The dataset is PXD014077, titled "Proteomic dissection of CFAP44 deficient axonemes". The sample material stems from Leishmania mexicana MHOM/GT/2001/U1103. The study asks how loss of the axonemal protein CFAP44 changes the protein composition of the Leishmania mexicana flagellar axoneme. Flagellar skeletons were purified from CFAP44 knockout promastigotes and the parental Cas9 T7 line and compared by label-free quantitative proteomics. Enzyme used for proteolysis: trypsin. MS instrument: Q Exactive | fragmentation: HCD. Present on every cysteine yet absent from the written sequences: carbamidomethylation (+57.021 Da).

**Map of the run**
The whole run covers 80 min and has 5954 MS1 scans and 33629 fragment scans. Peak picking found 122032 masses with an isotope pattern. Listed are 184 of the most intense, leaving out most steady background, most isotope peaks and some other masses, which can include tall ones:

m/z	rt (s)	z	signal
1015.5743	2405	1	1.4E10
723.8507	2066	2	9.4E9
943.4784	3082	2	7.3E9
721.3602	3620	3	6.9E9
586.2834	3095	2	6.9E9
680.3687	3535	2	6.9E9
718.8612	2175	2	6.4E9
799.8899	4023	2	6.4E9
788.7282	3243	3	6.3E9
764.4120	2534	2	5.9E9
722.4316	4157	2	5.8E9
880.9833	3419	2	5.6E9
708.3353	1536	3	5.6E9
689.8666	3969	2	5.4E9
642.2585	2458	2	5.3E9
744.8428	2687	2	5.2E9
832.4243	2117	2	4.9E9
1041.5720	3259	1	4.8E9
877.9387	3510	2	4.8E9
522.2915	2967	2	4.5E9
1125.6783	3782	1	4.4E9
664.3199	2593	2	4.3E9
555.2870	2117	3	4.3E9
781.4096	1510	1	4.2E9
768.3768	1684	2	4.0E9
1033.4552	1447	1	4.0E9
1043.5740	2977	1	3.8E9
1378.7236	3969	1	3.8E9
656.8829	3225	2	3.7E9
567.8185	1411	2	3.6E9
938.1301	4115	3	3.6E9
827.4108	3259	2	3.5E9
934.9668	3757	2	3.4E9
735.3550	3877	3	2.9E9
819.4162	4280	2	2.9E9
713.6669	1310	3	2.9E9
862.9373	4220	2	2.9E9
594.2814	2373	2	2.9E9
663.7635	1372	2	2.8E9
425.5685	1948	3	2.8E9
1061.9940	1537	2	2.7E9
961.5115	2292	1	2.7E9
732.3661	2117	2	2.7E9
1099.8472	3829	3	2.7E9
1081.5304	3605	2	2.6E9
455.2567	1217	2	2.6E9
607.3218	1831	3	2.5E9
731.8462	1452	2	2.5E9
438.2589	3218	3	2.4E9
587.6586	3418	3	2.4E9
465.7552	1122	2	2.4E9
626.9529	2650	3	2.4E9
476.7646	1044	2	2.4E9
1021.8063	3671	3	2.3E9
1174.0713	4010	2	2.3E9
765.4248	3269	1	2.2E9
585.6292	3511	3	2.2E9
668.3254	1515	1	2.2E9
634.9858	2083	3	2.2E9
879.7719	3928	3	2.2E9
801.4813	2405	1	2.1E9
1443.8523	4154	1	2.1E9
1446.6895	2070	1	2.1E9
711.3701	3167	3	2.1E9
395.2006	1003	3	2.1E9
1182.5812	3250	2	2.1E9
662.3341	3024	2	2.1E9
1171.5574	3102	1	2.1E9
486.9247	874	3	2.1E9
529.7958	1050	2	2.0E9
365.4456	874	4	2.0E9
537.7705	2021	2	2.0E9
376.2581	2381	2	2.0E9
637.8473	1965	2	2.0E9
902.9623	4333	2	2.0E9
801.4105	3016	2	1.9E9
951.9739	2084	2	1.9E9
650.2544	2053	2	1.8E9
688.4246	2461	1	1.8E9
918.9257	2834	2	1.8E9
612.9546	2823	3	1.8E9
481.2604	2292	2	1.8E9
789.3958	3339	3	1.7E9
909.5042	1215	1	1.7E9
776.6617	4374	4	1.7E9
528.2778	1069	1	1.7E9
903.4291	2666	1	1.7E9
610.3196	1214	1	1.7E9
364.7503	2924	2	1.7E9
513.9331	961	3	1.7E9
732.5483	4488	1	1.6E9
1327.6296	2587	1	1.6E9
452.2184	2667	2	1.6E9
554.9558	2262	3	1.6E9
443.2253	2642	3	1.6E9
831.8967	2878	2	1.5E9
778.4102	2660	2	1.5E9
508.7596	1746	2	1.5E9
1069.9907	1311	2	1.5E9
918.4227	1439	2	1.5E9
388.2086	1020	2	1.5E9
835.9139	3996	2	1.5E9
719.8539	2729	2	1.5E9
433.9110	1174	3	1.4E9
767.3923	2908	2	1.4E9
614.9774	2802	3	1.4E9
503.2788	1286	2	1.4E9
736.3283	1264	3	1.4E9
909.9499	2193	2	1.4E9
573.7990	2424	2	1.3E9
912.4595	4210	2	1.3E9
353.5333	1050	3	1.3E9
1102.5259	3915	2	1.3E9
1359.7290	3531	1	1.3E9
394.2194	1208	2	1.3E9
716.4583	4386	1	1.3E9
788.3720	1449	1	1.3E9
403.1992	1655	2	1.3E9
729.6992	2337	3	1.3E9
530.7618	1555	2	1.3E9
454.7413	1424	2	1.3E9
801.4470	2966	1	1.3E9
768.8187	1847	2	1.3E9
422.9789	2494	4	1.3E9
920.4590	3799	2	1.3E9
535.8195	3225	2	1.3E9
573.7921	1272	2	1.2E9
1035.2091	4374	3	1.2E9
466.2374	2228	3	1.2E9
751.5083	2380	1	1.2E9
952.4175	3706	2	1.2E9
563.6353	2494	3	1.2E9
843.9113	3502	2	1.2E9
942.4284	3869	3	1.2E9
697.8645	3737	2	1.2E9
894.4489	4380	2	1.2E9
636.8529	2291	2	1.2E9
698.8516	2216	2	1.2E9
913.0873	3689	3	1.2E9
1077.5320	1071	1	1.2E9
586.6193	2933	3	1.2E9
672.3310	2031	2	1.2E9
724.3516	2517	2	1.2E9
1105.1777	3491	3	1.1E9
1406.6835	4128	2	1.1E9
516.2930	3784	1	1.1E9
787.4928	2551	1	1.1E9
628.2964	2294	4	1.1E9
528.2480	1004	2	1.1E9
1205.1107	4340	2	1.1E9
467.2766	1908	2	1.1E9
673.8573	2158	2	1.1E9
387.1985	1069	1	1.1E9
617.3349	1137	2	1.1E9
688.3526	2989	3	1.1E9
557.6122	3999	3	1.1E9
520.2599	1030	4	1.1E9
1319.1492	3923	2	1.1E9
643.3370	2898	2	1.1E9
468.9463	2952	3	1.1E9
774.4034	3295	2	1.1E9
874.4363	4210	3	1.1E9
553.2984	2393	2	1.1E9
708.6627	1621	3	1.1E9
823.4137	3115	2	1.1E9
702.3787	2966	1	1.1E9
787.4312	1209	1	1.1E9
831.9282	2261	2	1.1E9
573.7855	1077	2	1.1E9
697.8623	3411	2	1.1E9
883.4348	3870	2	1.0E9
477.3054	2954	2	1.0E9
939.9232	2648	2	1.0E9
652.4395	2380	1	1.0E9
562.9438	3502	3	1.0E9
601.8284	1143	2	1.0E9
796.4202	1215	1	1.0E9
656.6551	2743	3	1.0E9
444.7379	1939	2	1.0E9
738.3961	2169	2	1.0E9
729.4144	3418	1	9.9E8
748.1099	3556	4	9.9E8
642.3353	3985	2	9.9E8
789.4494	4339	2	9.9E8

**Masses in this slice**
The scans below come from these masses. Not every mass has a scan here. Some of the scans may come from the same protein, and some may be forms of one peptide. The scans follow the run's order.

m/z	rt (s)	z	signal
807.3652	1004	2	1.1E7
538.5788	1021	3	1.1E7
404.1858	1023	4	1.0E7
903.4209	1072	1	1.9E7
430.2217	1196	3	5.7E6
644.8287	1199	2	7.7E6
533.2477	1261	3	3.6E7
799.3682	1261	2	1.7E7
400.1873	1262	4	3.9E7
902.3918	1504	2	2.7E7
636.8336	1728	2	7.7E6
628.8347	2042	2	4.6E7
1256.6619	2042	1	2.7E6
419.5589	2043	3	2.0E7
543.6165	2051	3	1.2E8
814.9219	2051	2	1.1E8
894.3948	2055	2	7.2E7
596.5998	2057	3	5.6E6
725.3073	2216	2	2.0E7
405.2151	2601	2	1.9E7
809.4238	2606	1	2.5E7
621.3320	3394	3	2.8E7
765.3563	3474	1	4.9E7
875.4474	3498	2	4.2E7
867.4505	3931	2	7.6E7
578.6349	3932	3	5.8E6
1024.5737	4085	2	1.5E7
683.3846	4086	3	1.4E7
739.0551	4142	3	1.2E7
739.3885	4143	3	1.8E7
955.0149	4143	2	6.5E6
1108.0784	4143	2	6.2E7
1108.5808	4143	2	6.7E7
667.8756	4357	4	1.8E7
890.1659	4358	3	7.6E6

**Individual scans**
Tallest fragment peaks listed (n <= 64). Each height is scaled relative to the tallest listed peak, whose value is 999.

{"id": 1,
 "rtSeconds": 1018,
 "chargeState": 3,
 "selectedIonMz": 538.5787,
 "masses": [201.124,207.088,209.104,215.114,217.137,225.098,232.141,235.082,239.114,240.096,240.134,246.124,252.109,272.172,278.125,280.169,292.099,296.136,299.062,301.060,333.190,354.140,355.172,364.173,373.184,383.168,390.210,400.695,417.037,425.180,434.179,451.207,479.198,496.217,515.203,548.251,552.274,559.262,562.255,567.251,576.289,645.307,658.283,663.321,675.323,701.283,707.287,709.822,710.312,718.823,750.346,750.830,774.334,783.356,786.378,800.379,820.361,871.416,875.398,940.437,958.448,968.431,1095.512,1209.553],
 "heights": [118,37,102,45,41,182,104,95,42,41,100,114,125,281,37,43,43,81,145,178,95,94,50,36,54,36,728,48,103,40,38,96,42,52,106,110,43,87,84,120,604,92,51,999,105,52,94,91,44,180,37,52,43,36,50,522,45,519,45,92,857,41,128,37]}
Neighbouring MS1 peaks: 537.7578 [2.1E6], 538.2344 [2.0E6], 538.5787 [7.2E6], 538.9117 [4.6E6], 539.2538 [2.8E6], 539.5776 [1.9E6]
Assignment: LSGM(+15.99)NHSAHSWGTGR - confident, 99%
From: Ribosomal protein L1a (LMXM_08_29_1090, E9ALW4)
Assigned peaks: y(6) at 663.321, y(9) at 958.448, y(4) at 390.210, y(5) at 576.289, y(7) at 800.379, y(8) at 871.416, int. HS at 225.098, y(14)-CH4SO^2 at 718.823, y(10) at 1095.512, int. NH at 252.109, b(2) at 201.124, y(10)^2 at 548.251, y(2) at 232.141, int. AH at 209.104, b(3)-H2O at 240.134, y(3) at 333.190, y(9)-H2O at 940.437, y(6)-H2O at 645.307, y(5)-NH3 at 559.262, int. HSA at 296.136, y(4)-NH3 at 373.184, y(14)^2 at 750.830, y(7)^2 at 400.695, y(2)-NH3 at 215.114, int. SGM(+15.99) at 292.099, y(11) at 1209.553, int. HS-H2O at 207.088, int. HSA-H2O at 278.125, int. SAHS at 383.168, y(7)-NH3 at 783.356

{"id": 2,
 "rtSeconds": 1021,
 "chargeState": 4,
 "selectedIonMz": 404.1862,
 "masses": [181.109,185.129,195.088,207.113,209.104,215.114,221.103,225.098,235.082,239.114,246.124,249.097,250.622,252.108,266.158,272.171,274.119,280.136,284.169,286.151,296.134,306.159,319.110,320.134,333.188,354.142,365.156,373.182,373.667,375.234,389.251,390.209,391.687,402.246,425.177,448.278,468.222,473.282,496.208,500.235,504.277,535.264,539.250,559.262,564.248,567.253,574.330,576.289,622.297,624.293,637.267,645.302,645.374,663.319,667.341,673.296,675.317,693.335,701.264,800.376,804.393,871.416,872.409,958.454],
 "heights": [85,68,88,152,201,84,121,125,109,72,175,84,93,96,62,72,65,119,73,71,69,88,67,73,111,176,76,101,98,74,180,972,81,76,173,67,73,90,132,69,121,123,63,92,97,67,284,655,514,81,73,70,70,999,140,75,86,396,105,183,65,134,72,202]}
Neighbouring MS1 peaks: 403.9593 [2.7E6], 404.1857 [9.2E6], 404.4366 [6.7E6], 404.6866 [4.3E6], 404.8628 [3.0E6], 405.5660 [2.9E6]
The same neutral mass as scan 1, at another charge and at about the same time. Recurring here: that scan's y(3), y(4), y(5), y(6), y(7), y(8) and y(9).
Assignment: LSGM(+15.99)NHSAHSWGTGR - confident, 99%
From: Ribosomal protein L1a (LMXM_08_29_1090, E9ALW4)
Assigned peaks: y(6) at 663.319, y(4) at 390.209, y(5) at 576.289, y(9) at 958.454, int. AH at 209.104, y(7) at 800.376, int. SW-CO at 246.124, y(8) at 871.416, int. HS at 225.098, y(5)-NH3^2 at 280.136, y(3) at 333.188, y(4)-NH3 at 373.182, int. NH at 252.108, y(5)-NH3 at 559.262, int. AH-CO at 181.109, y(2)-NH3 at 215.114, y(7)-H2O^2 at 391.687, b(6)-NH3^2 at 320.134, int. HSA at 296.134, int. SW at 274.119, y(10)-H2O^2 at 539.250

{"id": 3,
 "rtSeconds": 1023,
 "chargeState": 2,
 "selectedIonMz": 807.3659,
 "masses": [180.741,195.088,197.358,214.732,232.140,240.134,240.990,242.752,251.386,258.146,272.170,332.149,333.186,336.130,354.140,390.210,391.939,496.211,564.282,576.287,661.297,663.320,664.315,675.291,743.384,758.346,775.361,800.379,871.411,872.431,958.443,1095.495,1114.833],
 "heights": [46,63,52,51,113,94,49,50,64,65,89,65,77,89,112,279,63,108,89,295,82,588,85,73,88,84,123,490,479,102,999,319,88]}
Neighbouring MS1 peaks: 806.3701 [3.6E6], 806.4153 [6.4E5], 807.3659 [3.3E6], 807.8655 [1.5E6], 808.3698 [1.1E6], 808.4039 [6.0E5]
The same neutral mass as scan 2, at another charge and at about the same time. Shared peaks include scan 2's y(3), y(4), y(5), y(6), y(7), y(8) and y(9).
Assignment: LSGM(+15.99)NHSAHSWGTGR - confident, 99%
From: Ribosomal protein L1a (LMXM_08_29_1090, E9ALW4)
Assigned peaks: y(9) at 958.443, y(6) at 663.320, y(7) at 800.379, y(8) at 871.411, y(10) at 1095.495, y(5) at 576.287, y(4) at 390.210, precursor-CH4SO^2 at 775.361, y(2) at 232.140, b(3)-H2O at 240.134, y(3) at 333.186, b(3) at 258.146

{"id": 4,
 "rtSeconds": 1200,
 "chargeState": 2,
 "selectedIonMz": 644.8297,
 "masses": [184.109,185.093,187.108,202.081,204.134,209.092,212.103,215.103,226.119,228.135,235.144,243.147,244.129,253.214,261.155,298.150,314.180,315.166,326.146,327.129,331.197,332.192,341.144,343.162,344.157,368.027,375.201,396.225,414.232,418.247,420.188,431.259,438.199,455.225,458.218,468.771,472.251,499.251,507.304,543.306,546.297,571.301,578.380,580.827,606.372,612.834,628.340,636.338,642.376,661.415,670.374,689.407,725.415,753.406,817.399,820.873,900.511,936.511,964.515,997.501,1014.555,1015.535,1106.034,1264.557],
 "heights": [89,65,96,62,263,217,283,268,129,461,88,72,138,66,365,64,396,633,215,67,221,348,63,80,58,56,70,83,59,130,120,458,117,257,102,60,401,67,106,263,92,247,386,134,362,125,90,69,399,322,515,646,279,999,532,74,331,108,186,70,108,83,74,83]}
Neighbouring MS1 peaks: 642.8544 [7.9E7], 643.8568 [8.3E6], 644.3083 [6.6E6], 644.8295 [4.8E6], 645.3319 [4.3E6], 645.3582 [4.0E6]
Assignment: RGPM(+15.99)LVM(+15.99)PNNK - confident, 99%
From: Ribosomal protein L1a (LMXM_08_29_1090, E9ALW4)
Assigned peaks: b(7)-CH4SO at 753.406, b(7) at 817.399, b(6) at 670.374, y(4) at 472.251, a(6) at 642.376, y(2) at 261.155, b(6)-CH4SO at 606.372, a(5) at 543.306, y(4)-NH3 at 455.225, b(5) at 571.301, y(2)-NH3 at 244.129, b(5)-CH4SO at 507.304, b(4) at 458.218, y(2)-H2O at 243.147, y(3) at 375.201

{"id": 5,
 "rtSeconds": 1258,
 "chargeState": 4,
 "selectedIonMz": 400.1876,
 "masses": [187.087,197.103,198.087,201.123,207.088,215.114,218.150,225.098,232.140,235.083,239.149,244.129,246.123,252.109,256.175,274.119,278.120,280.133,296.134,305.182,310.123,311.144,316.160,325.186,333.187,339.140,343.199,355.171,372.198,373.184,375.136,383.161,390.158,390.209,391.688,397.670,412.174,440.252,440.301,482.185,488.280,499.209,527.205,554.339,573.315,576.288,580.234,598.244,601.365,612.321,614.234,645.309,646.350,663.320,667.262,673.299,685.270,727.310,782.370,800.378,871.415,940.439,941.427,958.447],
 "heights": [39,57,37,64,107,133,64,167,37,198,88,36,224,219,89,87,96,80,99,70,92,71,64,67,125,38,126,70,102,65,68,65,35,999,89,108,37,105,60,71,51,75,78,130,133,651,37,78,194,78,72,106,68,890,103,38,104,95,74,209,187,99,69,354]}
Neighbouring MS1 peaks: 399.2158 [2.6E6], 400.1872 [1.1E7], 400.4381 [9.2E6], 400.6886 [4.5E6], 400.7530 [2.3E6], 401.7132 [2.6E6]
Compared with scan 1, this peptide measures about 15.99 Da lighter. Shared peaks include scan 1's y(2), y(3), y(4), y(5), y(6), y(7), y(8) and y(9).
Assignment: LSGMNHSAHSWGTGR - confident, 99%
From: Ribosomal protein L1a (LMXM_08_29_1090, E9ALW4)
Assigned peaks: y(4) at 390.209, y(6) at 663.320, y(5) at 576.288, y(9) at 958.447, int. SW-CO at 246.123, int. NH at 252.109, y(7) at 800.378, y(8) at 871.415, int. HS at 225.098, y(2)-NH3 at 215.114, y(3) at 333.187, int. HS-H2O at 207.088, y(6)-H2O at 645.309, y(4)-H2O at 372.198, int. HSA at 296.134, y(9)-H2O at 940.439, b(7) at 727.310, y(7)-H2O^2 at 391.688, int. SW at 274.119, y(5)-NH3^2 at 280.133, y(7)-H2O at 782.370, y(9)-NH3 at 941.427, y(4)-NH3 at 373.184, b(2) at 201.123, y(3)-NH3 at 316.160, int. HS-CO at 197.103, int. NHS at 339.140, y(2) at 232.140

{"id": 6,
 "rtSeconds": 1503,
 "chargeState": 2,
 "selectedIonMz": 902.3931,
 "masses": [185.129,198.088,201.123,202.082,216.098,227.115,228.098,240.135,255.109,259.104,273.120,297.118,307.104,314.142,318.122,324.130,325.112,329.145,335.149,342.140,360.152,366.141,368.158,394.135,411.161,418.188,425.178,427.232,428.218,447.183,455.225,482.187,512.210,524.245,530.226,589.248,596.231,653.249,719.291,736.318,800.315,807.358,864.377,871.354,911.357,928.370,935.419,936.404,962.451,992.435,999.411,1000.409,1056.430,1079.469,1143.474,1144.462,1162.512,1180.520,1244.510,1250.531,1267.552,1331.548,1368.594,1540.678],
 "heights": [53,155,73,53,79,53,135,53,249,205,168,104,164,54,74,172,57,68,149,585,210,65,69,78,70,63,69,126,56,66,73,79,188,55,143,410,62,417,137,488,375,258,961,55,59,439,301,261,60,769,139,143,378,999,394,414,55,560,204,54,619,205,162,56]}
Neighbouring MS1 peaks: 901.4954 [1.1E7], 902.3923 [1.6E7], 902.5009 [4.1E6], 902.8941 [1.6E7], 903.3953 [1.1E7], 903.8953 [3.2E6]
Assignment: ISGGGTSTSGAGAFGNM(+15.99)CR - confident, 99%
From: Ribosomal protein L1a (LMXM_08_29_1090, E9ALW4)
Assigned peaks: y(11)-CH4SO at 1079.469, y(8)-CH4SO at 864.377, y(10)-CH4SO at 992.435, y(13)-CH4SO at 1267.552, y(12)-CH4SO at 1180.520, y(15)-H2O^2 at 736.318, y(8) at 928.370, y(5) at 653.249, y(5)-CH4SO at 589.248, y(11) at 1143.474, y(10) at 1056.430, y(6) at 800.315, y(9)-CH4SO at 935.419, y(7)-CH4SO at 807.358, int. SGGG at 259.104, y(13) at 1331.548, y(12) at 1244.510, int. GGGT at 273.120, y(14)-CH4SO at 1368.594, int. GGT-H2O at 198.088, y(2) at 335.149, y(9) 13C at 1000.409, y(9) at 999.411, int. GGT at 216.098, y(3) at 482.187, y(2)-NH3 at 318.122, b(2) at 201.123, b(6)-H2O at 455.225, y(3)-CH4SO at 418.188, y(4) at 596.231, y(8)-NH3 at 911.357, y(7) at 871.354, b(3)-H2O at 240.135, int. SGG at 202.082

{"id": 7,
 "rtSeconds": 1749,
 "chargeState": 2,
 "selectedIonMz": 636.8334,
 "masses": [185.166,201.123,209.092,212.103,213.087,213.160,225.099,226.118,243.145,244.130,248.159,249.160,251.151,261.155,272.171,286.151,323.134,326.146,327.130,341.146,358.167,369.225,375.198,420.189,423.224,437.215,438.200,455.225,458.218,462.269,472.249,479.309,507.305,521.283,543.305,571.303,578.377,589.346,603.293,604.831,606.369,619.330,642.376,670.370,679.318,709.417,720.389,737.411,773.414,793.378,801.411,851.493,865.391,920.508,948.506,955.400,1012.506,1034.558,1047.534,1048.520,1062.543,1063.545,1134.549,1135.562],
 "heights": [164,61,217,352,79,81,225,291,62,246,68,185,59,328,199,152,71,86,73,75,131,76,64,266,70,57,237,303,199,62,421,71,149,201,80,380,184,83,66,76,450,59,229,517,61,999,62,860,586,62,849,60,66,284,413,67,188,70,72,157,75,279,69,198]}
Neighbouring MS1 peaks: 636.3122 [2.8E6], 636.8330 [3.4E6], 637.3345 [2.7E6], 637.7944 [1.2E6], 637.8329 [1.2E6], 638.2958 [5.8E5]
Relative to scan 4, this peptide measures about 15.99 Da lighter. Recurring here: that scan's b(4), b(5), b(6), y(2), y(3) and y(4). Moved by the same mass: that scan's b(7) to 801.411.
Assignment: RGPM(+15.99)LVMPNNK - confident, 99%
From: Ribosomal protein L1a (LMXM_08_29_1090, E9ALW4)
Assigned peaks: b(7)-CH4SO at 737.411, b(7) at 801.411, a(7) at 773.414, b(6) at 670.370, b(6)-CH4SO at 606.369, y(4) at 472.249, b(9)-CH4SO at 948.506, b(5) at 571.303, y(2) at 261.155, y(4)-NH3 at 455.225, y(2)-NH3 at 244.130, a(6) at 642.376, b(4) at 458.218, b(9) at 1012.506, b(5)^2 at 286.151, b(5)-CH4SO at 507.305, int. PNN at 326.146, a(5) at 543.305, precursor-CH4SO^2 at 604.831, y(5) at 603.293, y(3) at 375.198, y(2)-H2O at 243.145

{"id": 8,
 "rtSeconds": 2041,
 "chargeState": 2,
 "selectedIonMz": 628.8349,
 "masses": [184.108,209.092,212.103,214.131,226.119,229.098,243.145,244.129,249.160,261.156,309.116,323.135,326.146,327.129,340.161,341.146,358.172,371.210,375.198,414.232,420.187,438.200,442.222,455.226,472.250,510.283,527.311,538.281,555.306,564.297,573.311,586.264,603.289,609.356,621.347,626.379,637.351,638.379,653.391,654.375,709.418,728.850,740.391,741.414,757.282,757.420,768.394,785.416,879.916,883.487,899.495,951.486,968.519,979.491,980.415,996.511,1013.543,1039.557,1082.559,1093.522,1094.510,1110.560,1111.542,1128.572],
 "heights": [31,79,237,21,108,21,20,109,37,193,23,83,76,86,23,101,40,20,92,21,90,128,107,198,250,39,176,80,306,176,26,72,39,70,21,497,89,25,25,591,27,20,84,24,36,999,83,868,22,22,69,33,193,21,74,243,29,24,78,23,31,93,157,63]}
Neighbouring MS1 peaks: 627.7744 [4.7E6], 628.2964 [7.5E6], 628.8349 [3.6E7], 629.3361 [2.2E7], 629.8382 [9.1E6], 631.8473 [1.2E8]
Relative to scan 7, the neutral mass is about 16.00 Da lighter. The peaks in common include scan 7's y(2), y(3), y(4) and y(5). Moved by the same mass: scan 7's b(4) to 442.222, b(5) to 555.306, b(6) to 654.375, b(7) to 785.416, b(9) to 996.511.
Assignment: RGPMLVMPNNK - confident, 99%
From: Ribosomal protein L1a (LMXM_08_29_1090, E9ALW4)
Assigned peaks: a(7) at 757.420, b(7) at 785.416, b(6) at 654.375, a(6) at 626.379, b(5) at 555.306, y(4) at 472.250, b(9) at 996.511, int. PN at 212.103, y(4)-NH3 at 455.226, a(9) at 968.519, y(2) at 261.156, a(5) at 527.311, y(2)-NH3 at 244.129, b(4) at 442.222, b(10) at 1110.560, y(3) at 375.198, b(6)-NH3 at 637.351, b(7)-NH3 at 768.394, b(5)-NH3 at 538.281, a(10) at 1082.559, int. PNN at 326.146, y(5)-NH3 at 586.264, y(3)-NH3 at 358.172, y(5) at 603.289, int. PN-CO at 184.108, b(10)-NH3 at 1093.522, b(2) at 214.131, b(9)-NH3 at 979.491, int. PM at 229.098, y(2)-H2O at 243.145

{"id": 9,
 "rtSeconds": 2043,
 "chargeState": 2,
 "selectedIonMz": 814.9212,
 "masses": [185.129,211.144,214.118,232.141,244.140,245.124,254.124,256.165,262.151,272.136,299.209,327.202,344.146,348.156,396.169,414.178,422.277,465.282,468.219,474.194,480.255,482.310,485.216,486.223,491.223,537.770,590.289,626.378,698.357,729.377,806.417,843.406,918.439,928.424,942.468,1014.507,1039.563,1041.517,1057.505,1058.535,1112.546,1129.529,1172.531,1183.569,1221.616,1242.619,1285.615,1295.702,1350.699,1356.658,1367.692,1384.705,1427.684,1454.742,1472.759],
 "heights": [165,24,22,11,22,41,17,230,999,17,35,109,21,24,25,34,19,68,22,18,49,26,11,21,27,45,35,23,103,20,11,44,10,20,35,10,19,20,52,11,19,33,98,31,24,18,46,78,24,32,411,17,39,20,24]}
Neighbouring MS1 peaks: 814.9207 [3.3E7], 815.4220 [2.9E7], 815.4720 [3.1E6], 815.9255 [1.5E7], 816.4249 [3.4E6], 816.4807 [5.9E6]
Assignment: AIAAIDDVNRVNDSR - confident, 99%
From: Ribosomal protein L1a (LMXM_08_29_1090, E9ALW4)
Assigned peaks: y(2) at 262.151, b(13) at 1367.692, b(3) at 256.165, b(2) at 185.129, b(4) at 327.202, y(10)-NH3 at 1172.531, y(9)-NH3 at 1057.505, y(8)^2 at 480.255, y(11)-NH3 at 1285.615, y(9)^2 at 537.770, y(7)-NH3 at 843.406, y(2)-NH3 at 245.124, y(13)-NH3 at 1427.684, y(8)-NH3 at 942.468, y(5) at 590.289, a(4) at 299.209, y(12)-NH3 at 1356.658, y(4) at 491.223, y(2)-H2O at 244.140, int. VN at 214.118, int. IDD at 344.146, b(5)-H2O at 422.277, y(4)-NH3 at 474.194

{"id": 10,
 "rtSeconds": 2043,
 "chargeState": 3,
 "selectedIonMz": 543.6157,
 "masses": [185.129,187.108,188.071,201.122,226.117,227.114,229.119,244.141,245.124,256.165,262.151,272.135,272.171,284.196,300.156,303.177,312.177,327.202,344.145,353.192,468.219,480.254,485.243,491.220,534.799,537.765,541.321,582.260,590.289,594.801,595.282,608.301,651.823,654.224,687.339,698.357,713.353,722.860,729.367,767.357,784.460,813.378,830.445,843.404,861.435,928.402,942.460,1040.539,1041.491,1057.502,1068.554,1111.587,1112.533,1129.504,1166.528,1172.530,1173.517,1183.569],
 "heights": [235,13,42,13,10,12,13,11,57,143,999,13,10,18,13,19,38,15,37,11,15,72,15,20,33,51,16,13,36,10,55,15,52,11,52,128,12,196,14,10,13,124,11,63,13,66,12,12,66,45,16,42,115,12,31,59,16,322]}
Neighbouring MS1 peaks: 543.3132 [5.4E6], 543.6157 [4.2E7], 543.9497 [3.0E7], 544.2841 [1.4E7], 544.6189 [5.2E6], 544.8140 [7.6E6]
Same neutral mass as scan 9, in a different charge state and at about the same time. Shared peaks include that scan's b(2), b(3), b(4), y(2), y(4), y(5), y(8)^2 and y(9)^2.
Assignment: AIAAIDDVNRVNDSR - confident, 99%
From: Ribosomal protein L1a (LMXM_08_29_1090, E9ALW4)
Assigned peaks: y(2) at 262.151, b(2) at 185.129, y(13)^2 at 722.860, b(3) at 256.165, y(8)^2 at 480.254, y(7)-NH3 at 843.404, y(10)-NH3 at 1172.530, y(2)-NH3 at 245.124, y(10)^2 at 595.282, y(12)^2 at 687.339, y(11)^2 at 651.823, y(9)^2 at 537.765, y(9)-NH3 at 1057.502, int. IDD at 344.145, y(5) at 590.289, y(4) at 491.220, b(4) at 327.202, int. DVNR at 485.243, y(6)-NH3 at 729.367, int. ID-CO at 201.122, int. AID at 300.156, int. ID at 229.119, y(2)-H2O at 244.141

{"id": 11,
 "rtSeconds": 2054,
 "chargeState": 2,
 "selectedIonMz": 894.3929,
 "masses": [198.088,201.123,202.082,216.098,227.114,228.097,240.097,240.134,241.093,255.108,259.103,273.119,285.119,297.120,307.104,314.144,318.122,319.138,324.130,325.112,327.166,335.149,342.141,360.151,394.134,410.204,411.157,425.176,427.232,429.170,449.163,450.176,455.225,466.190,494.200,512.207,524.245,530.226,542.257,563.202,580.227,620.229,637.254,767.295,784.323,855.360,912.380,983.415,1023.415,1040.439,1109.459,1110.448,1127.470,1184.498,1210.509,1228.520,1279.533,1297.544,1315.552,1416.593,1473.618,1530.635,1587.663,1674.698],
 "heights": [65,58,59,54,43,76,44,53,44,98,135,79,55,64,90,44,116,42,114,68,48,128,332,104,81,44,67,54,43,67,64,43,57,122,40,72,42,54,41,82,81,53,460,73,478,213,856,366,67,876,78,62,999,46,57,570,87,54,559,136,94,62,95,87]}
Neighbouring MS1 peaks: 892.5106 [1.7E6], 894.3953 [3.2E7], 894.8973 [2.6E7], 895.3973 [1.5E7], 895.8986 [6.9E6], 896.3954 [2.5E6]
Compared with scan 6, the neutral mass is about 16.00 Da lighter. The peaks in common include that scan's b(2) and y(2). Moved by the same mass: scan 6's y(3) to 466.190, y(4) to 580.227, y(5) to 637.254, y(6) to 784.323, y(7) to 855.360.
Assignment: ISGGGTSTSGAGAFGNMCR - confident, 99%
From: Ribosomal protein L1a (LMXM_08_29_1090, E9ALW4)
Assigned peaks: y(11) at 1127.470, y(10) at 1040.439, y(8) at 912.380, y(12) at 1228.520, y(13) at 1315.552, y(6) at 784.323, y(5) at 637.254, y(9) at 983.415, y(7) at 855.360, y(14) at 1416.593, int. SGGG at 259.103, y(2) at 335.149, y(3) at 466.190, y(2)-NH3 at 318.122, y(17) at 1587.663, y(15) at 1473.618, y(18) at 1674.698, y(4)-NH3 at 563.202, y(4) at 580.227, int. GGGT at 273.119, y(11)-H2O at 1109.459, y(6)-NH3 at 767.295, y(10)-NH3^2 at 512.207, y(10)-NH3 at 1023.415, int. GGT-H2O at 198.088, y(3)-NH3 at 449.163, y(11)-NH3 at 1110.448, y(16) at 1530.635, int. SGG at 202.082, b(2) at 201.123, b(6)-H2O at 455.225, y(12)-H2O at 1210.509, int. GGT at 216.098, y(13)-H2O at 1297.544, y(5)-NH3 at 620.229, b(3)-H2O at 240.134, int. FGN at 319.138, b(7)-H2O at 542.257

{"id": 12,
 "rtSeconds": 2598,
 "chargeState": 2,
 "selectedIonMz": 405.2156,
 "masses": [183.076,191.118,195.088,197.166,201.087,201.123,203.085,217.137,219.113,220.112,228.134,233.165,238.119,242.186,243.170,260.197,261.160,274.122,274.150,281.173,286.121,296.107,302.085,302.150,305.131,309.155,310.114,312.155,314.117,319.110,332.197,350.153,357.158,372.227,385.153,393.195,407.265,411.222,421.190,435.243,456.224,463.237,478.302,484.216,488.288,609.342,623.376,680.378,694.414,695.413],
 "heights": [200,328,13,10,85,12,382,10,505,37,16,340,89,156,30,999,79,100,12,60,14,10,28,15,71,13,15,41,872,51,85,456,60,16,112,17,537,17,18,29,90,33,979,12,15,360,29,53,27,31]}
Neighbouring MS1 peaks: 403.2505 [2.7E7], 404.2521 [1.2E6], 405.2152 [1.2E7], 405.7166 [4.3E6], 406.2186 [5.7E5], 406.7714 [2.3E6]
Assignment: EAMAFLK - confident, 99%
From: Ribosomal protein L1a (LMXM_08_29_1090, E9ALW4)
Assigned peaks: y(2) at 260.197, y(4) at 478.302, b(3)-H2O at 314.117, y(3) at 407.265, int. AF at 219.113, int. MAF at 350.153, int. AM at 203.085, y(5) at 609.342, int. FL-CO at 233.165, int. AF-CO at 191.118, b(2)-H2O at 183.076, y(2)-H2O at 242.186, b(4)-H2O at 385.153, int. AMA at 274.122, int. AFL at 332.197, b(2) at 201.087, int. FL at 261.160, y(6) at 680.378, int. MAFL at 463.237, y(2)-NH3 at 243.170, int. AMAF at 421.190

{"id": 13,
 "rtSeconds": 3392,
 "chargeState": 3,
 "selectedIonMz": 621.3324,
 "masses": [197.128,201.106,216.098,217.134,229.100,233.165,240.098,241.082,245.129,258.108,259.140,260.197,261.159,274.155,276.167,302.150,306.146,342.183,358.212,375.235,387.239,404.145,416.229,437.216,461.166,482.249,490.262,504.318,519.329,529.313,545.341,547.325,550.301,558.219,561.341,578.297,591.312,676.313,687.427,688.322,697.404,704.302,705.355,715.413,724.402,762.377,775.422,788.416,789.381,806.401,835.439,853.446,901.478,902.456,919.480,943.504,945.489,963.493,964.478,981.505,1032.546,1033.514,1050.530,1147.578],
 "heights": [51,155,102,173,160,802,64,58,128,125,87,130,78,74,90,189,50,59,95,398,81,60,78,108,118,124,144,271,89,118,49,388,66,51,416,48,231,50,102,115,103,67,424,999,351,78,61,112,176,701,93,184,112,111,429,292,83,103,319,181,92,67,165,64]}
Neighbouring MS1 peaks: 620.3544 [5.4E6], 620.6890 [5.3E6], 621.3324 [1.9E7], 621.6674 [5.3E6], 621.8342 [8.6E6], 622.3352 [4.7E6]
Assignment: KGFTLPAPMLTNTDVTR - confident, 99%
From: Ribosomal protein L1a (LMXM_08_29_1090, E9ALW4)
Assigned peaks: b(7) at 715.413, y(7) at 806.401, y(8) at 919.480, y(6) at 705.355, y(3) at 375.235, b(5) at 547.325, b(9) at 943.504, y(5) at 591.312, y(7)-NH3 at 789.381, y(9) at 1050.530, int. PM at 229.100, int. PM-CO at 201.106, y(4) at 490.262, b(5)-H2O at 529.313, y(6)-NH3 at 688.322, y(8)-H2O at 901.478, y(8)-NH3 at 902.456, b(7)-H2O at 697.404, int. TN at 216.098, b(7)^2 at 358.212, b(16)-H2O^2 at 835.439, y(2) at 276.167, a(5) at 519.329, y(2)-NH3 at 259.140, b(4)-H2O at 416.229, y(9)-NH3 at 1033.514, y(10) at 1147.578, int. PML at 342.183, int. GFT at 306.146

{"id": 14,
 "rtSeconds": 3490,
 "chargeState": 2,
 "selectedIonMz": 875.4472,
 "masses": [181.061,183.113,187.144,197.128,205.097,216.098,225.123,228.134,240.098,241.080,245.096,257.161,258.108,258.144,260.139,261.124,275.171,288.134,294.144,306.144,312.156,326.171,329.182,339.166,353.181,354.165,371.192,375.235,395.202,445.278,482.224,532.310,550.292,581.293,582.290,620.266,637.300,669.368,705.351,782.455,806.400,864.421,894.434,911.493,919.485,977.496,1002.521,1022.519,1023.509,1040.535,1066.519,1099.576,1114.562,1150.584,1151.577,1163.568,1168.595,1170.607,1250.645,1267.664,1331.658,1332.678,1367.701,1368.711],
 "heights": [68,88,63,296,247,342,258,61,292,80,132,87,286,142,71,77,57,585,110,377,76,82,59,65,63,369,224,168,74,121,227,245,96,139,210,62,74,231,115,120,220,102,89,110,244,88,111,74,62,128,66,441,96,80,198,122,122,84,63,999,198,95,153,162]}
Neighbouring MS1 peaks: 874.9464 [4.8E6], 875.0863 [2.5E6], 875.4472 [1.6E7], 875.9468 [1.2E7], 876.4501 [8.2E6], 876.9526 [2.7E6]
Relative to scan 13, the neutral mass is about 112.10 Da lighter. Shared peaks include scan 13's y(3), y(6), y(7) and y(8).
Assignment: GFTLPAPM(+15.99)LTNTDVTR - confident, 99%
From: Ribosomal protein L1a (LMXM_08_29_1090, E9ALW4)
Assigned peaks: y(12)-CH4SO at 1267.664, b(3)-H2O at 288.134, y(10)-CH4SO at 1099.576, b(3) at 306.144, b(2) at 205.097, y(8) at 919.485, y(7) at 806.400, y(10)^2 at 582.290, y(12) at 1331.658, y(3) at 375.235, y(10) at 1163.568, y(6) at 705.351, y(9)-CH4SO at 1002.521, y(10)-CH4SO^2 at 550.292, y(11)-CH4SO at 1170.607, y(9) at 1066.519, int. LTN at 329.182

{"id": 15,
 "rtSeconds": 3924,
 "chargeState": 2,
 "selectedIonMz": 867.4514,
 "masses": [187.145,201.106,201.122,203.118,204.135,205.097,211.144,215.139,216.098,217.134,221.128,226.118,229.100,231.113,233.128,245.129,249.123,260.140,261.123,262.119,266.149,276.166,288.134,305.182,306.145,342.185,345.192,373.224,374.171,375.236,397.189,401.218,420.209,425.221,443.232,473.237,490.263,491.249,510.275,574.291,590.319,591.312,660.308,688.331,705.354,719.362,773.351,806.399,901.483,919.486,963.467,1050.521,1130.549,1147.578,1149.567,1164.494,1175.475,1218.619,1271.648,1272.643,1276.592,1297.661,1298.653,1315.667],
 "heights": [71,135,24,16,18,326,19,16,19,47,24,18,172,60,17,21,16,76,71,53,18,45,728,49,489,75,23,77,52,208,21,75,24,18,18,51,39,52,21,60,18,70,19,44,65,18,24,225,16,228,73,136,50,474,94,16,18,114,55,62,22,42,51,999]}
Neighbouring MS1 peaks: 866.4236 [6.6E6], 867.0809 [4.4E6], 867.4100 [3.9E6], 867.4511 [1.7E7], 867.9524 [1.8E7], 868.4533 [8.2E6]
Compared with scan 14, the neutral mass is about 15.99 Da lighter. Shared peaks include that scan's b(2), b(3), y(3), y(6), y(7) and y(8). Moved by the same mass, divided by the ion's charge: scan 14's y(9) to 1050.521, y(10) to 1147.578, y(10)^2 to 574.291, y(12) to 1315.667.
Assignment: GFTLPAPMLTNTDVTR - confident, 99%
From: Ribosomal protein L1a (LMXM_08_29_1090, E9ALW4)
Assigned peaks: y(12) at 1315.667, b(3)-H2O at 288.134, b(3) at 306.145, y(10) at 1147.578, b(2) at 205.097, y(8) at 919.486, y(7) at 806.399, y(3) at 375.236, int. PM at 229.100, y(9) at 1050.521, int. PM-CO at 201.106, y(11) at 1218.619, b(4)-H2O at 401.218, int. PML at 342.185, int. TL-CO at 187.145, y(5) at 591.312, y(6) at 705.354, int. FT-H2O at 231.113, y(10)^2 at 574.291, y(4)-NH3 at 473.237, y(12)-NH3 at 1298.653, y(10)-NH3 at 1130.549, y(2) at 276.166, y(6)-NH3 at 688.331, y(12)-H2O at 1297.661, y(4) at 490.263, int. VT at 201.122, int. FT-CO at 221.128, int. PAPM at 397.189, int. PAPML at 510.275, int. LP at 211.144, int. TN at 216.098, int. PAP at 266.149, int. PMLT at 443.232, int. TL at 215.139, int. FT at 249.123, y(8)-H2O at 901.483

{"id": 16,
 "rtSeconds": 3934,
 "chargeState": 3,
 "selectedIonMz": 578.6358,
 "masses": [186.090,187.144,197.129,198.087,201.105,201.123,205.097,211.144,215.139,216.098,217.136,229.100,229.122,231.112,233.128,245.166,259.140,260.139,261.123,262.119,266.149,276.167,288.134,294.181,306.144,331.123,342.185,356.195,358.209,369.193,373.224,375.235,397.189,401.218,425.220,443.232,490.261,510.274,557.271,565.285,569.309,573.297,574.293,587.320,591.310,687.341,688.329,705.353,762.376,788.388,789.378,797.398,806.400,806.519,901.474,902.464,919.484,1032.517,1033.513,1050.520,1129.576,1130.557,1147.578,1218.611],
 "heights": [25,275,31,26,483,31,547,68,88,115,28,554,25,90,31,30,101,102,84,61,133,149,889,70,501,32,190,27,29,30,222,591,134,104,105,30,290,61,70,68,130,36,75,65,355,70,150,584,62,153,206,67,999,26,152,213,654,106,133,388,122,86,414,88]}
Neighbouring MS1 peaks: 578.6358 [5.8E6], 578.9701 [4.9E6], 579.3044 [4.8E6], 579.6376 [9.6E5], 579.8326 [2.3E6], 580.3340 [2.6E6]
Same neutral mass as scan 15, in a different charge state and at about the same time. Recurring here: that scan's y(5), y(6), y(7), y(8), y(9), y(10), y(10)^2 and y(11).
Assignment: GFTLPAPMLTNTDVTR - confident, 99%
From: Ribosomal protein L1a (LMXM_08_29_1090, E9ALW4)
Assigned peaks: y(7) at 806.400, b(3)-H2O at 288.134, y(8) at 919.484, y(3) at 375.235, y(6) at 705.353, int. PM at 229.100, b(2) at 205.097, b(3) at 306.144, int. PM-CO at 201.105, y(10) at 1147.578, y(9) at 1050.520, y(5) at 591.310, y(4) at 490.261, int. TL-CO at 187.144, y(8)-NH3 at 902.464, y(7)-NH3 at 789.378, int. PML at 342.185, y(7)-H2O at 788.388, y(8)-H2O at 901.474, y(6)-NH3 at 688.329, y(2) at 276.167, int. PAPM at 397.189, int. PAP at 266.149, y(9)-H2O 13C at 1033.513, b(6)-H2O at 569.309, y(10)-H2O at 1129.576, int. TN at 216.098, y(9)-H2O at 1032.517, b(4)-H2O at 401.218, y(2)-NH3 at 259.140, int. TL at 215.139, y(11) at 1218.611, y(10)-NH3 at 1130.557, y(10)^2 at 574.293, int. PMLTN at 557.271, y(6)-H2O at 687.341, int. LP at 211.144, y(10)-H2O^2 at 565.285, b(8)-H2O at 797.398, b(6) at 587.320, int. PAPML at 510.274, y(5)-H2O at 573.297, int. NTD at 331.123, int. TL-H2O at 197.129, int. VT at 201.123, int. PMLT at 443.232, y(3)-NH3 at 358.209, int. TN-H2O at 198.087

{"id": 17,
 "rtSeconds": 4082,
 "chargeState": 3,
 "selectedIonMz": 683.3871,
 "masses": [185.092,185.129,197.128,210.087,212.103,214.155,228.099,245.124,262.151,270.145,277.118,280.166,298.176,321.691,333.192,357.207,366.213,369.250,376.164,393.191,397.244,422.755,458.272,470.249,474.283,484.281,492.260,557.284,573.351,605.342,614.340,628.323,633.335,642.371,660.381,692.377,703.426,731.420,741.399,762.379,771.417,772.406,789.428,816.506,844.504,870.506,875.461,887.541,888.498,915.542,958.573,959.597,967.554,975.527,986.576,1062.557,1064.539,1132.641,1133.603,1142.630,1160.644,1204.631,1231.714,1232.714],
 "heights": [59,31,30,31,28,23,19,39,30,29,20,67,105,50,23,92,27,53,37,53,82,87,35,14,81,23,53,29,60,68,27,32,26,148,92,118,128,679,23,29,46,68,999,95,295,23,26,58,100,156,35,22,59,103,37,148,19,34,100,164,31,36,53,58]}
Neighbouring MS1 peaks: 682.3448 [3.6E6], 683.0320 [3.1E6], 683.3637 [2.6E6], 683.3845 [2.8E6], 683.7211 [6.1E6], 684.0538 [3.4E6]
Assignment: RFAVVSALAASSVPSLVMSR - fairly confident, 90%
From: Ribosomal protein L1a (LMXM_08_29_1090, E9ALW4)
Assigned peaks: y(7) at 789.428, b(7) at 731.420, b(8) at 844.504, b(12)-H2O at 1142.630, b(9) at 915.542, b(6)-H2O at 642.371, y(10) at 1062.557, a(7) at 703.426, y(6) at 692.377, int. PSL at 298.176, y(9) at 975.527, y(8) at 888.498, y(11) at 1133.603, a(8) at 816.506, b(3)-H2O at 357.207, b(6) at 660.381, b(8)^2 at 422.755, int. VPSL at 397.244, b(4) at 474.283, y(7)-NH3 at 772.406, y(5) at 605.342, int. PSL-H2O at 280.166, b(5) at 573.351, int. PS at 185.092, a(9) at 887.541, y(4) at 492.260, y(3) at 393.191, b(6)-H2O^2 at 321.691, y(7)-H2O at 771.417, y(2)-NH3 at 245.124, y(3)-NH3 at 376.164, b(10) at 986.576, y(12) at 1204.631, b(9)^2 at 458.272, a(12) at 1132.641, int. AL at 185.129, b(12) at 1160.644, int. VP at 197.128, y(2) at 262.151, b(7)^2 at 366.213

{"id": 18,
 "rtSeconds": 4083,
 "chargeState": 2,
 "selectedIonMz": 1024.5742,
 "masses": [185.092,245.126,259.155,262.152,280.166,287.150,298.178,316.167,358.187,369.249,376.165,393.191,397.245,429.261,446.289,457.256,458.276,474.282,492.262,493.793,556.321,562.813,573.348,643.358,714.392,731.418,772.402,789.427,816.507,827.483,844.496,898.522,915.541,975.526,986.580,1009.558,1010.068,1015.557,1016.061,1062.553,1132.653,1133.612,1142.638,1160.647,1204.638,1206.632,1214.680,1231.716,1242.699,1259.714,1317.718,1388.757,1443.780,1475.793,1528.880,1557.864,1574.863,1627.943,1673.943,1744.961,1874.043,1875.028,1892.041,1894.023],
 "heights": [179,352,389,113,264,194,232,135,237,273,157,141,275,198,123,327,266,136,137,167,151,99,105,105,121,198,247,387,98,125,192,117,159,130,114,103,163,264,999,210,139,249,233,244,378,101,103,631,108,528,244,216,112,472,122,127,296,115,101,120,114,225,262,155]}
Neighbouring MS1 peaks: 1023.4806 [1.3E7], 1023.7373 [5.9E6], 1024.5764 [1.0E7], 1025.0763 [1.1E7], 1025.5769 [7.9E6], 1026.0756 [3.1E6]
The same neutral mass as scan 17, in a different charge state and at about the same time. Recurring here: that scan's y(2), y(3), y(4), y(7), y(9), y(10), y(11) and y(12).
Assignment: RFAVVSALAASSVPSLVMSR - confident, 99%
From: Ribosomal protein L1a (LMXM_08_29_1090, E9ALW4)
Assigned peaks: precursor-NH3^2 at 1016.061, a(13) at 1231.716, b(13) at 1259.714, y(15) at 1475.793, y(7) at 789.427, y(12) at 1204.638, y(2)-NH3 at 245.126, b(4)-NH3 at 457.256, y(16) at 1574.863, int. VPSL at 397.245, precursor-H2O^2 at 1015.557, int. PSL-H2O at 280.166, y(19) at 1892.041, y(11) at 1133.612, y(7)-NH3 at 772.402, b(12) at 1160.647, y(13) at 1317.718, b(3)-NH3 at 358.187, b(12)-H2O at 1142.638, int. PSL at 298.178, y(19)-NH3 at 1875.028, y(14) at 1388.757, y(10) at 1062.553, b(7) at 731.418, b(2)-NH3 at 287.150, b(8) at 844.496, int. PS at 185.092, b(10)^2 at 493.793, b(9) at 915.541, y(3)-NH3 at 376.165, b(5)-NH3 at 556.321, y(3) at 393.191, a(12) at 1132.653, y(4) at 492.262, b(4) at 474.282, y(9) at 975.526, b(8)-NH3 at 827.483, a(4) at 446.289, b(7)-NH3 at 714.392, y(18) at 1744.961, b(9)-NH3 at 898.522, b(19) at 1874.043, b(10) at 986.580, y(2) at 262.152, b(15) at 1443.780, b(13)-NH3 at 1242.699, b(6)-NH3 at 643.358, b(5) at 573.348, y(17) at 1673.943, a(8) at 816.507

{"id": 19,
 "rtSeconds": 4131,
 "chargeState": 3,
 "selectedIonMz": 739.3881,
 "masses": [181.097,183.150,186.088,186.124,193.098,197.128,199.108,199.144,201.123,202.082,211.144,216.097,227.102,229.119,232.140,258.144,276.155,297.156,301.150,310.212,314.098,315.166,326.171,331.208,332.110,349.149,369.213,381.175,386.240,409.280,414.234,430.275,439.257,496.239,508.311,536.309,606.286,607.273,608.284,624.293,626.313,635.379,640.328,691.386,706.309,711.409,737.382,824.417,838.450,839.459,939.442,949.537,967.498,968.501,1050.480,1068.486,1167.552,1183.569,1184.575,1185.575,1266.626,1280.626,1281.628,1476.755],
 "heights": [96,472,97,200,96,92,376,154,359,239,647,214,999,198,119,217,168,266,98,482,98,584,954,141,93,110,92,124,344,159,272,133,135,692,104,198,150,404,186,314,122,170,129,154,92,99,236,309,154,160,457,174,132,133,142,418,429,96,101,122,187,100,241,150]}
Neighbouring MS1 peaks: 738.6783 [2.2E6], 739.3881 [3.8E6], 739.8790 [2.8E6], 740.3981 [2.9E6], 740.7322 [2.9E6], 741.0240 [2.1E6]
Assignment: ISNVPEVPLVVEDSIQGYEK as its M+1 isotope - confident, 99%
From: Ribosomal protein L1a (LMXM_08_29_1090, E9ALW4)
Assigned peaks: int. VPE at 326.171, y(4) at 496.239, b(3) at 315.166, int. VPL at 310.212, y(8) at 939.442, y(10) at 1167.552, y(9) at 1068.486, y(5)-NH3 at 607.273, b(2) at 201.123, a(4) at 386.240, y(5) at 624.293, y(7) at 824.417, b(4) at 414.234, b(3)-H2O at 297.156, y(6) at 737.382, y(2)-H2O at 258.144, int. PEVPL at 536.309, y(11) at 1266.626, b(9) at 949.537, int. PEVPLV at 635.379, y(2) at 276.155, int. VPLV at 409.280, y(5)-H2O at 606.286, y(13) at 1476.755, y(9)-H2O at 1050.480, int. EVPL at 439.257, b(6) at 640.328, int. QGY at 349.149, int. SNV at 301.150, int. EDS-H2O at 314.098, int. EDS at 332.110

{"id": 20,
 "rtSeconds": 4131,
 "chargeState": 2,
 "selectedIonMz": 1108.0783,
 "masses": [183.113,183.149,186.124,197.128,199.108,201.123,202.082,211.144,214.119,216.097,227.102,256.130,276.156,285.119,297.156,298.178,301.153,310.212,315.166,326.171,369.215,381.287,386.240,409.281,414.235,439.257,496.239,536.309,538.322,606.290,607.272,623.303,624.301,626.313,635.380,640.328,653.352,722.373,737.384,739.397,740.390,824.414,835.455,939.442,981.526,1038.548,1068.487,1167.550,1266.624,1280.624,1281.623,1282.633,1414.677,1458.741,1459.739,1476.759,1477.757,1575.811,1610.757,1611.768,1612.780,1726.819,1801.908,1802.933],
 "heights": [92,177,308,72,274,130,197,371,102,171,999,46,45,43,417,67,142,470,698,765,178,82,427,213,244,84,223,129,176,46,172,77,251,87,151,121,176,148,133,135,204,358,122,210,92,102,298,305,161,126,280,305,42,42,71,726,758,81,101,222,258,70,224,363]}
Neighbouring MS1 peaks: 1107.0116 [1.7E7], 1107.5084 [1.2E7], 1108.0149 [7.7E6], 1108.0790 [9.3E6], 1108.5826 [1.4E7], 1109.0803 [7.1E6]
Assignment: ISNVPEVPLVVEDSIQGYEK - confident, 99%
From: Ribosomal protein L1a (LMXM_08_29_1090, E9ALW4)
Assigned peaks: int. VPE at 326.171, y(13) 13C at 1477.757, y(13) at 1476.759, b(3) at 315.166, int. VPL at 310.212, a(4) at 386.240, b(3)-H2O at 297.156, y(7) at 824.414, y(10) at 1167.550, y(9) at 1068.487, y(5) at 624.301, b(4) at 414.235, y(16) at 1801.908, y(4) at 496.239, int. VPLV at 409.281, y(8) at 939.442, int. PLVVE at 538.322, int. PLVVED at 653.352, y(5)-NH3 at 607.272, y(11) at 1266.624, int. PEVPLV at 635.380, b(7)-NH3 at 722.373, int. SNV at 301.153, b(7) at 739.397, y(6) at 737.384, b(2) at 201.123, int. PEVPL at 536.309, b(6) at 640.328, b(2)-H2O at 183.113, int. EVPL at 439.257, y(14) at 1575.811, b(6)-NH3 at 623.303, y(13)-NH3 at 1459.739, y(5)-H2O at 606.290, y(2) at 276.156, y(13)-H2O at 1458.741

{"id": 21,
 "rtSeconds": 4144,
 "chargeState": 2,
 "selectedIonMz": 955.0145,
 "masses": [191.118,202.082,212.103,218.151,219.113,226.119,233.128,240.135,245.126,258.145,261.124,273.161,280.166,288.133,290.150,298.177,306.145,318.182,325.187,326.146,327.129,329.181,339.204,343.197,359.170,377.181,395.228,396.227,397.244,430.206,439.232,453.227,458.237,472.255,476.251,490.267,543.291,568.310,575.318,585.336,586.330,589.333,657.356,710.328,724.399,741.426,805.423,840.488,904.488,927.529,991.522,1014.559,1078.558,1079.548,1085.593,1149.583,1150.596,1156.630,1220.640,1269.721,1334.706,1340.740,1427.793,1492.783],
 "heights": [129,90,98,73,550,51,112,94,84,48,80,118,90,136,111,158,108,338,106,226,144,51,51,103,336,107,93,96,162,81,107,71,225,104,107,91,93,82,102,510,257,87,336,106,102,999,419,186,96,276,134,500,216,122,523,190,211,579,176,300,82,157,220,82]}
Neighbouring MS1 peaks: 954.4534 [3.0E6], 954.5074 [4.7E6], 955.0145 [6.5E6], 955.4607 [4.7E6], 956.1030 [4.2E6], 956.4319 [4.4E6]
Assignment: FAVVSALAASSVPSLVM(+15.99)SR as its M+1 isotope - confident, 99%
From: Ribosomal protein L1a (LMXM_08_29_1090, E9ALW4)
Assigned peaks: b(8)-H2O at 741.426, y(12)-CH4SO at 1156.630, b(2) at 219.113, b(12)-H2O at 1085.593, y(10)-CH4SO at 1014.559, y(7) at 805.423, b(3) at 318.182, y(13)-CH4SO at 1269.721, y(9)-CH4SO at 927.529, y(15)-CH4SO at 1427.793, y(10) at 1078.558, y(11) 13C at 1150.596, y(11) at 1149.583, y(8)-CH4SO at 840.488, y(12) at 1220.640, int. VPSL at 397.244, int. PSL at 298.177, y(9) at 991.522, a(2) at 191.118, int. SALA at 343.197, b(6) at 575.318, y(8) at 904.488, int. VSA-H2O at 240.135, int. PSL-H2O at 280.166, y(2)-NH3 at 245.126, int. VSA at 258.145

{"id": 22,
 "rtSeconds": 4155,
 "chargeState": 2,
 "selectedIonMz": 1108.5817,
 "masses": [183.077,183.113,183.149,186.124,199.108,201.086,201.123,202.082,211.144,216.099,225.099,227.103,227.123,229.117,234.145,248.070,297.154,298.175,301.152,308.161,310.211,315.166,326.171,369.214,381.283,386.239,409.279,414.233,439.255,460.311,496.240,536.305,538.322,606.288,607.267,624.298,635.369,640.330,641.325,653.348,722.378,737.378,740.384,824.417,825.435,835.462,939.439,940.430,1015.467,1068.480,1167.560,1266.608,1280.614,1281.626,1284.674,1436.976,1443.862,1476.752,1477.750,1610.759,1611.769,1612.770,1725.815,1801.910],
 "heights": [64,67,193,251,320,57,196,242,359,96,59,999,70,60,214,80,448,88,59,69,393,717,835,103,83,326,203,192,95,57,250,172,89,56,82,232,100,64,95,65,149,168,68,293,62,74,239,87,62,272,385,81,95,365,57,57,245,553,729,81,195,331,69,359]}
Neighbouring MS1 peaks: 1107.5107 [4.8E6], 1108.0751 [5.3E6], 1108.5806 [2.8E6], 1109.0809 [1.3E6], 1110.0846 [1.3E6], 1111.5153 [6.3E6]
Assignment: ISNVPEVPLVVEDSIQGYEK as its M+1 isotope - confident, 99%
From: Ribosomal protein L1a (LMXM_08_29_1090, E9ALW4)
Assigned peaks: int. VPE at 326.171, y(13) 13C at 1477.750, b(3) at 315.166, y(13) at 1476.752, b(3)-H2O at 297.154, int. VPL at 310.211, y(10) at 1167.560, y(16) at 1801.910, a(4) at 386.239, y(7) at 824.417, y(9) at 1068.480, y(4) at 496.240, y(8) at 939.439, y(5) at 624.298, int. VPLV at 409.279, b(2) at 201.123, b(4) at 414.233, int. PEVPL at 536.305, y(6) at 737.378, b(7)-NH3 at 722.378, int. EVPL at 439.255, int. PLVVE at 538.322, y(5)-NH3 at 607.267, y(11) at 1266.608, int. VPE-H2O at 308.161, b(2)-H2O at 183.113, int. PLVVED at 653.348, b(6) at 640.330, int. SNV at 301.152, y(5)-H2O at 606.288

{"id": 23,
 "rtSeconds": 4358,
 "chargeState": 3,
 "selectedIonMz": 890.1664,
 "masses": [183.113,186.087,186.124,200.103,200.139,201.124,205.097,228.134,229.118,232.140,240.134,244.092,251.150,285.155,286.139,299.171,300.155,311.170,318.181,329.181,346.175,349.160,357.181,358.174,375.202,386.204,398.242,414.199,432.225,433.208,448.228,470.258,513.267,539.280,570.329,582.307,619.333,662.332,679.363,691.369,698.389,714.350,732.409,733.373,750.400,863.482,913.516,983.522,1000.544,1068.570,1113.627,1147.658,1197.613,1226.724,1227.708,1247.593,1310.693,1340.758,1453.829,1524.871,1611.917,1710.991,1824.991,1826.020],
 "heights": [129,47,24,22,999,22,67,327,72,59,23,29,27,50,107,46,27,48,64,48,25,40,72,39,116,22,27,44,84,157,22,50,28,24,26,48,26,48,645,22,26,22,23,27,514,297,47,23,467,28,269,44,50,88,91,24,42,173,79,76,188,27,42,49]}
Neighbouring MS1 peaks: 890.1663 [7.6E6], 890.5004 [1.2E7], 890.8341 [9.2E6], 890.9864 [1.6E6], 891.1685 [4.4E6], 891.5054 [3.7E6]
Assignment: NIFGLDLANVSALNLLHLAPGGHVGR - confident, 99%
From: Ribosomal protein L1a (LMXM_08_29_1090, E9ALW4)
Assigned peaks: a(2) at 200.139, y(7) at 679.363, y(8) at 750.400, y(10) at 1000.544, b(2) at 228.134, y(9) at 863.482, y(11) at 1113.627, y(16) at 1611.917, y(13) at 1340.758, int. FGLD at 433.208, b(3) at 375.202, int. GLD at 286.139, y(12) at 1226.724, b(4) at 432.225, y(14) at 1453.829, y(15) at 1524.871, int. LD at 229.118, int. FG at 205.097, int. IFG at 318.181, y(2) at 232.140, b(12)-H2O at 1197.613, int. ANV at 285.155, y(7)-NH3 at 662.332, y(6) at 582.307, int. AN at 186.087, int. LAN at 299.171, int. DLAN at 414.199, b(13)-H2O at 1310.693, int. PGGH at 349.160, b(3)-NH3 at 358.174, int. DLA at 300.155, int. LANV at 398.242, int. LH at 251.150, y(8)-NH3 at 733.373, y(17) at 1710.991, y(10)-NH3 at 983.522, int. SALN at 386.204, int. PGGHV at 448.228, int. LD-CO at 201.124

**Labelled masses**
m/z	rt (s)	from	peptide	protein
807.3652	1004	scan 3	LSGM(+15.99)NHSAHSWGTGR	Ribosomal protein L1a (E9ALW4)
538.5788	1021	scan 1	LSGM(+15.99)NHSAHSWGTGR	Ribosomal protein L1a (E9ALW4)
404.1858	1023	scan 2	LSGM(+15.99)NHSAHSWGTGR	Ribosomal protein L1a (E9ALW4)
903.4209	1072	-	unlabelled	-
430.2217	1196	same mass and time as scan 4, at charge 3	RGPM(+15.99)LVM(+15.99)PNNK	Ribosomal protein L1a (E9ALW4)
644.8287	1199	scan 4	RGPM(+15.99)LVM(+15.99)PNNK	Ribosomal protein L1a (E9ALW4)
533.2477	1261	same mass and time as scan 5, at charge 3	LSGMNHSAHSWGTGR	Ribosomal protein L1a (E9ALW4)
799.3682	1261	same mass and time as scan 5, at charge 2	LSGMNHSAHSWGTGR	Ribosomal protein L1a (E9ALW4)
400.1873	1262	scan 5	LSGMNHSAHSWGTGR	Ribosomal protein L1a (E9ALW4)
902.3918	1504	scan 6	ISGGGTSTSGAGAFGNM(+15.99)CR	Ribosomal protein L1a (E9ALW4)
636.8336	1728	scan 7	RGPM(+15.99)LVMPNNK	Ribosomal protein L1a (E9ALW4)
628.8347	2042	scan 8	RGPMLVMPNNK	Ribosomal protein L1a (E9ALW4)
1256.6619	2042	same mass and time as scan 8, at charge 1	RGPMLVMPNNK	Ribosomal protein L1a (E9ALW4)
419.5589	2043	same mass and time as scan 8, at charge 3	RGPMLVMPNNK	Ribosomal protein L1a (E9ALW4)
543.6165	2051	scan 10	AIAAIDDVNRVNDSR	Ribosomal protein L1a (E9ALW4)
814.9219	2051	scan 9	AIAAIDDVNRVNDSR	Ribosomal protein L1a (E9ALW4)
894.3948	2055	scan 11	ISGGGTSTSGAGAFGNMCR	Ribosomal protein L1a (E9ALW4)
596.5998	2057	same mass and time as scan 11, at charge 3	ISGGGTSTSGAGAFGNMCR	Ribosomal protein L1a (E9ALW4)
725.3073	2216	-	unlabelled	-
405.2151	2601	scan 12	EAMAFLK	Ribosomal protein L1a (E9ALW4)
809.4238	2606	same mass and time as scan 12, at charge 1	EAMAFLK	Ribosomal protein L1a (E9ALW4)
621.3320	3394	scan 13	KGFTLPAPMLTNTDVTR	Ribosomal protein L1a (E9ALW4)
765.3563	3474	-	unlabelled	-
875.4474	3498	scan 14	GFTLPAPM(+15.99)LTNTDVTR	Ribosomal protein L1a (E9ALW4)
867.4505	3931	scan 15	GFTLPAPMLTNTDVTR	Ribosomal protein L1a (E9ALW4)
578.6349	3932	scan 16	GFTLPAPMLTNTDVTR	Ribosomal protein L1a (E9ALW4)
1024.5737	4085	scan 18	RFAVVSALAASSVPSLVMSR	Ribosomal protein L1a (E9ALW4)
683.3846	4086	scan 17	RFAVVSALAASSVPSLVMSR	Ribosomal protein L1a (E9ALW4)
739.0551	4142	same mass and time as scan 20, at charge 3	ISNVPEVPLVVEDSIQGYEK	Ribosomal protein L1a (E9ALW4)
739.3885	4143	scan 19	ISNVPEVPLVVEDSIQGYEK as its M+1 isotope	Ribosomal protein L1a (E9ALW4)
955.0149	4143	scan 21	FAVVSALAASSVPSLVM(+15.99)SR as its M+1 isotope	Ribosomal protein L1a (E9ALW4)
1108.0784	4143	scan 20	ISNVPEVPLVVEDSIQGYEK	Ribosomal protein L1a (E9ALW4)
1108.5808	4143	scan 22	ISNVPEVPLVVEDSIQGYEK as its M+1 isotope	Ribosomal protein L1a (E9ALW4)
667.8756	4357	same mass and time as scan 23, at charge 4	NIFGLDLANVSALNLLHLAPGGHVGR	Ribosomal protein L1a (E9ALW4)
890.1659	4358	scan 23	NIFGLDLANVSALNLLHLAPGGHVGR	Ribosomal protein L1a (E9ALW4)

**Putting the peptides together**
- Scans 1, 2, 3, 4, 5, 6, 7, 8, 9, 10, 11, 12, 13, 14, 15, 16, 17, 18, 19, 20, 21, 22 and 23: 11 peptides of Ribosomal protein L1a (LMXM_08_29_1090, E9ALW4). These scans cover residues 117-131, 139-157, 181-200, 204-223, 226-247, 265-275, 282-307 and 334-350 of its 434 residues.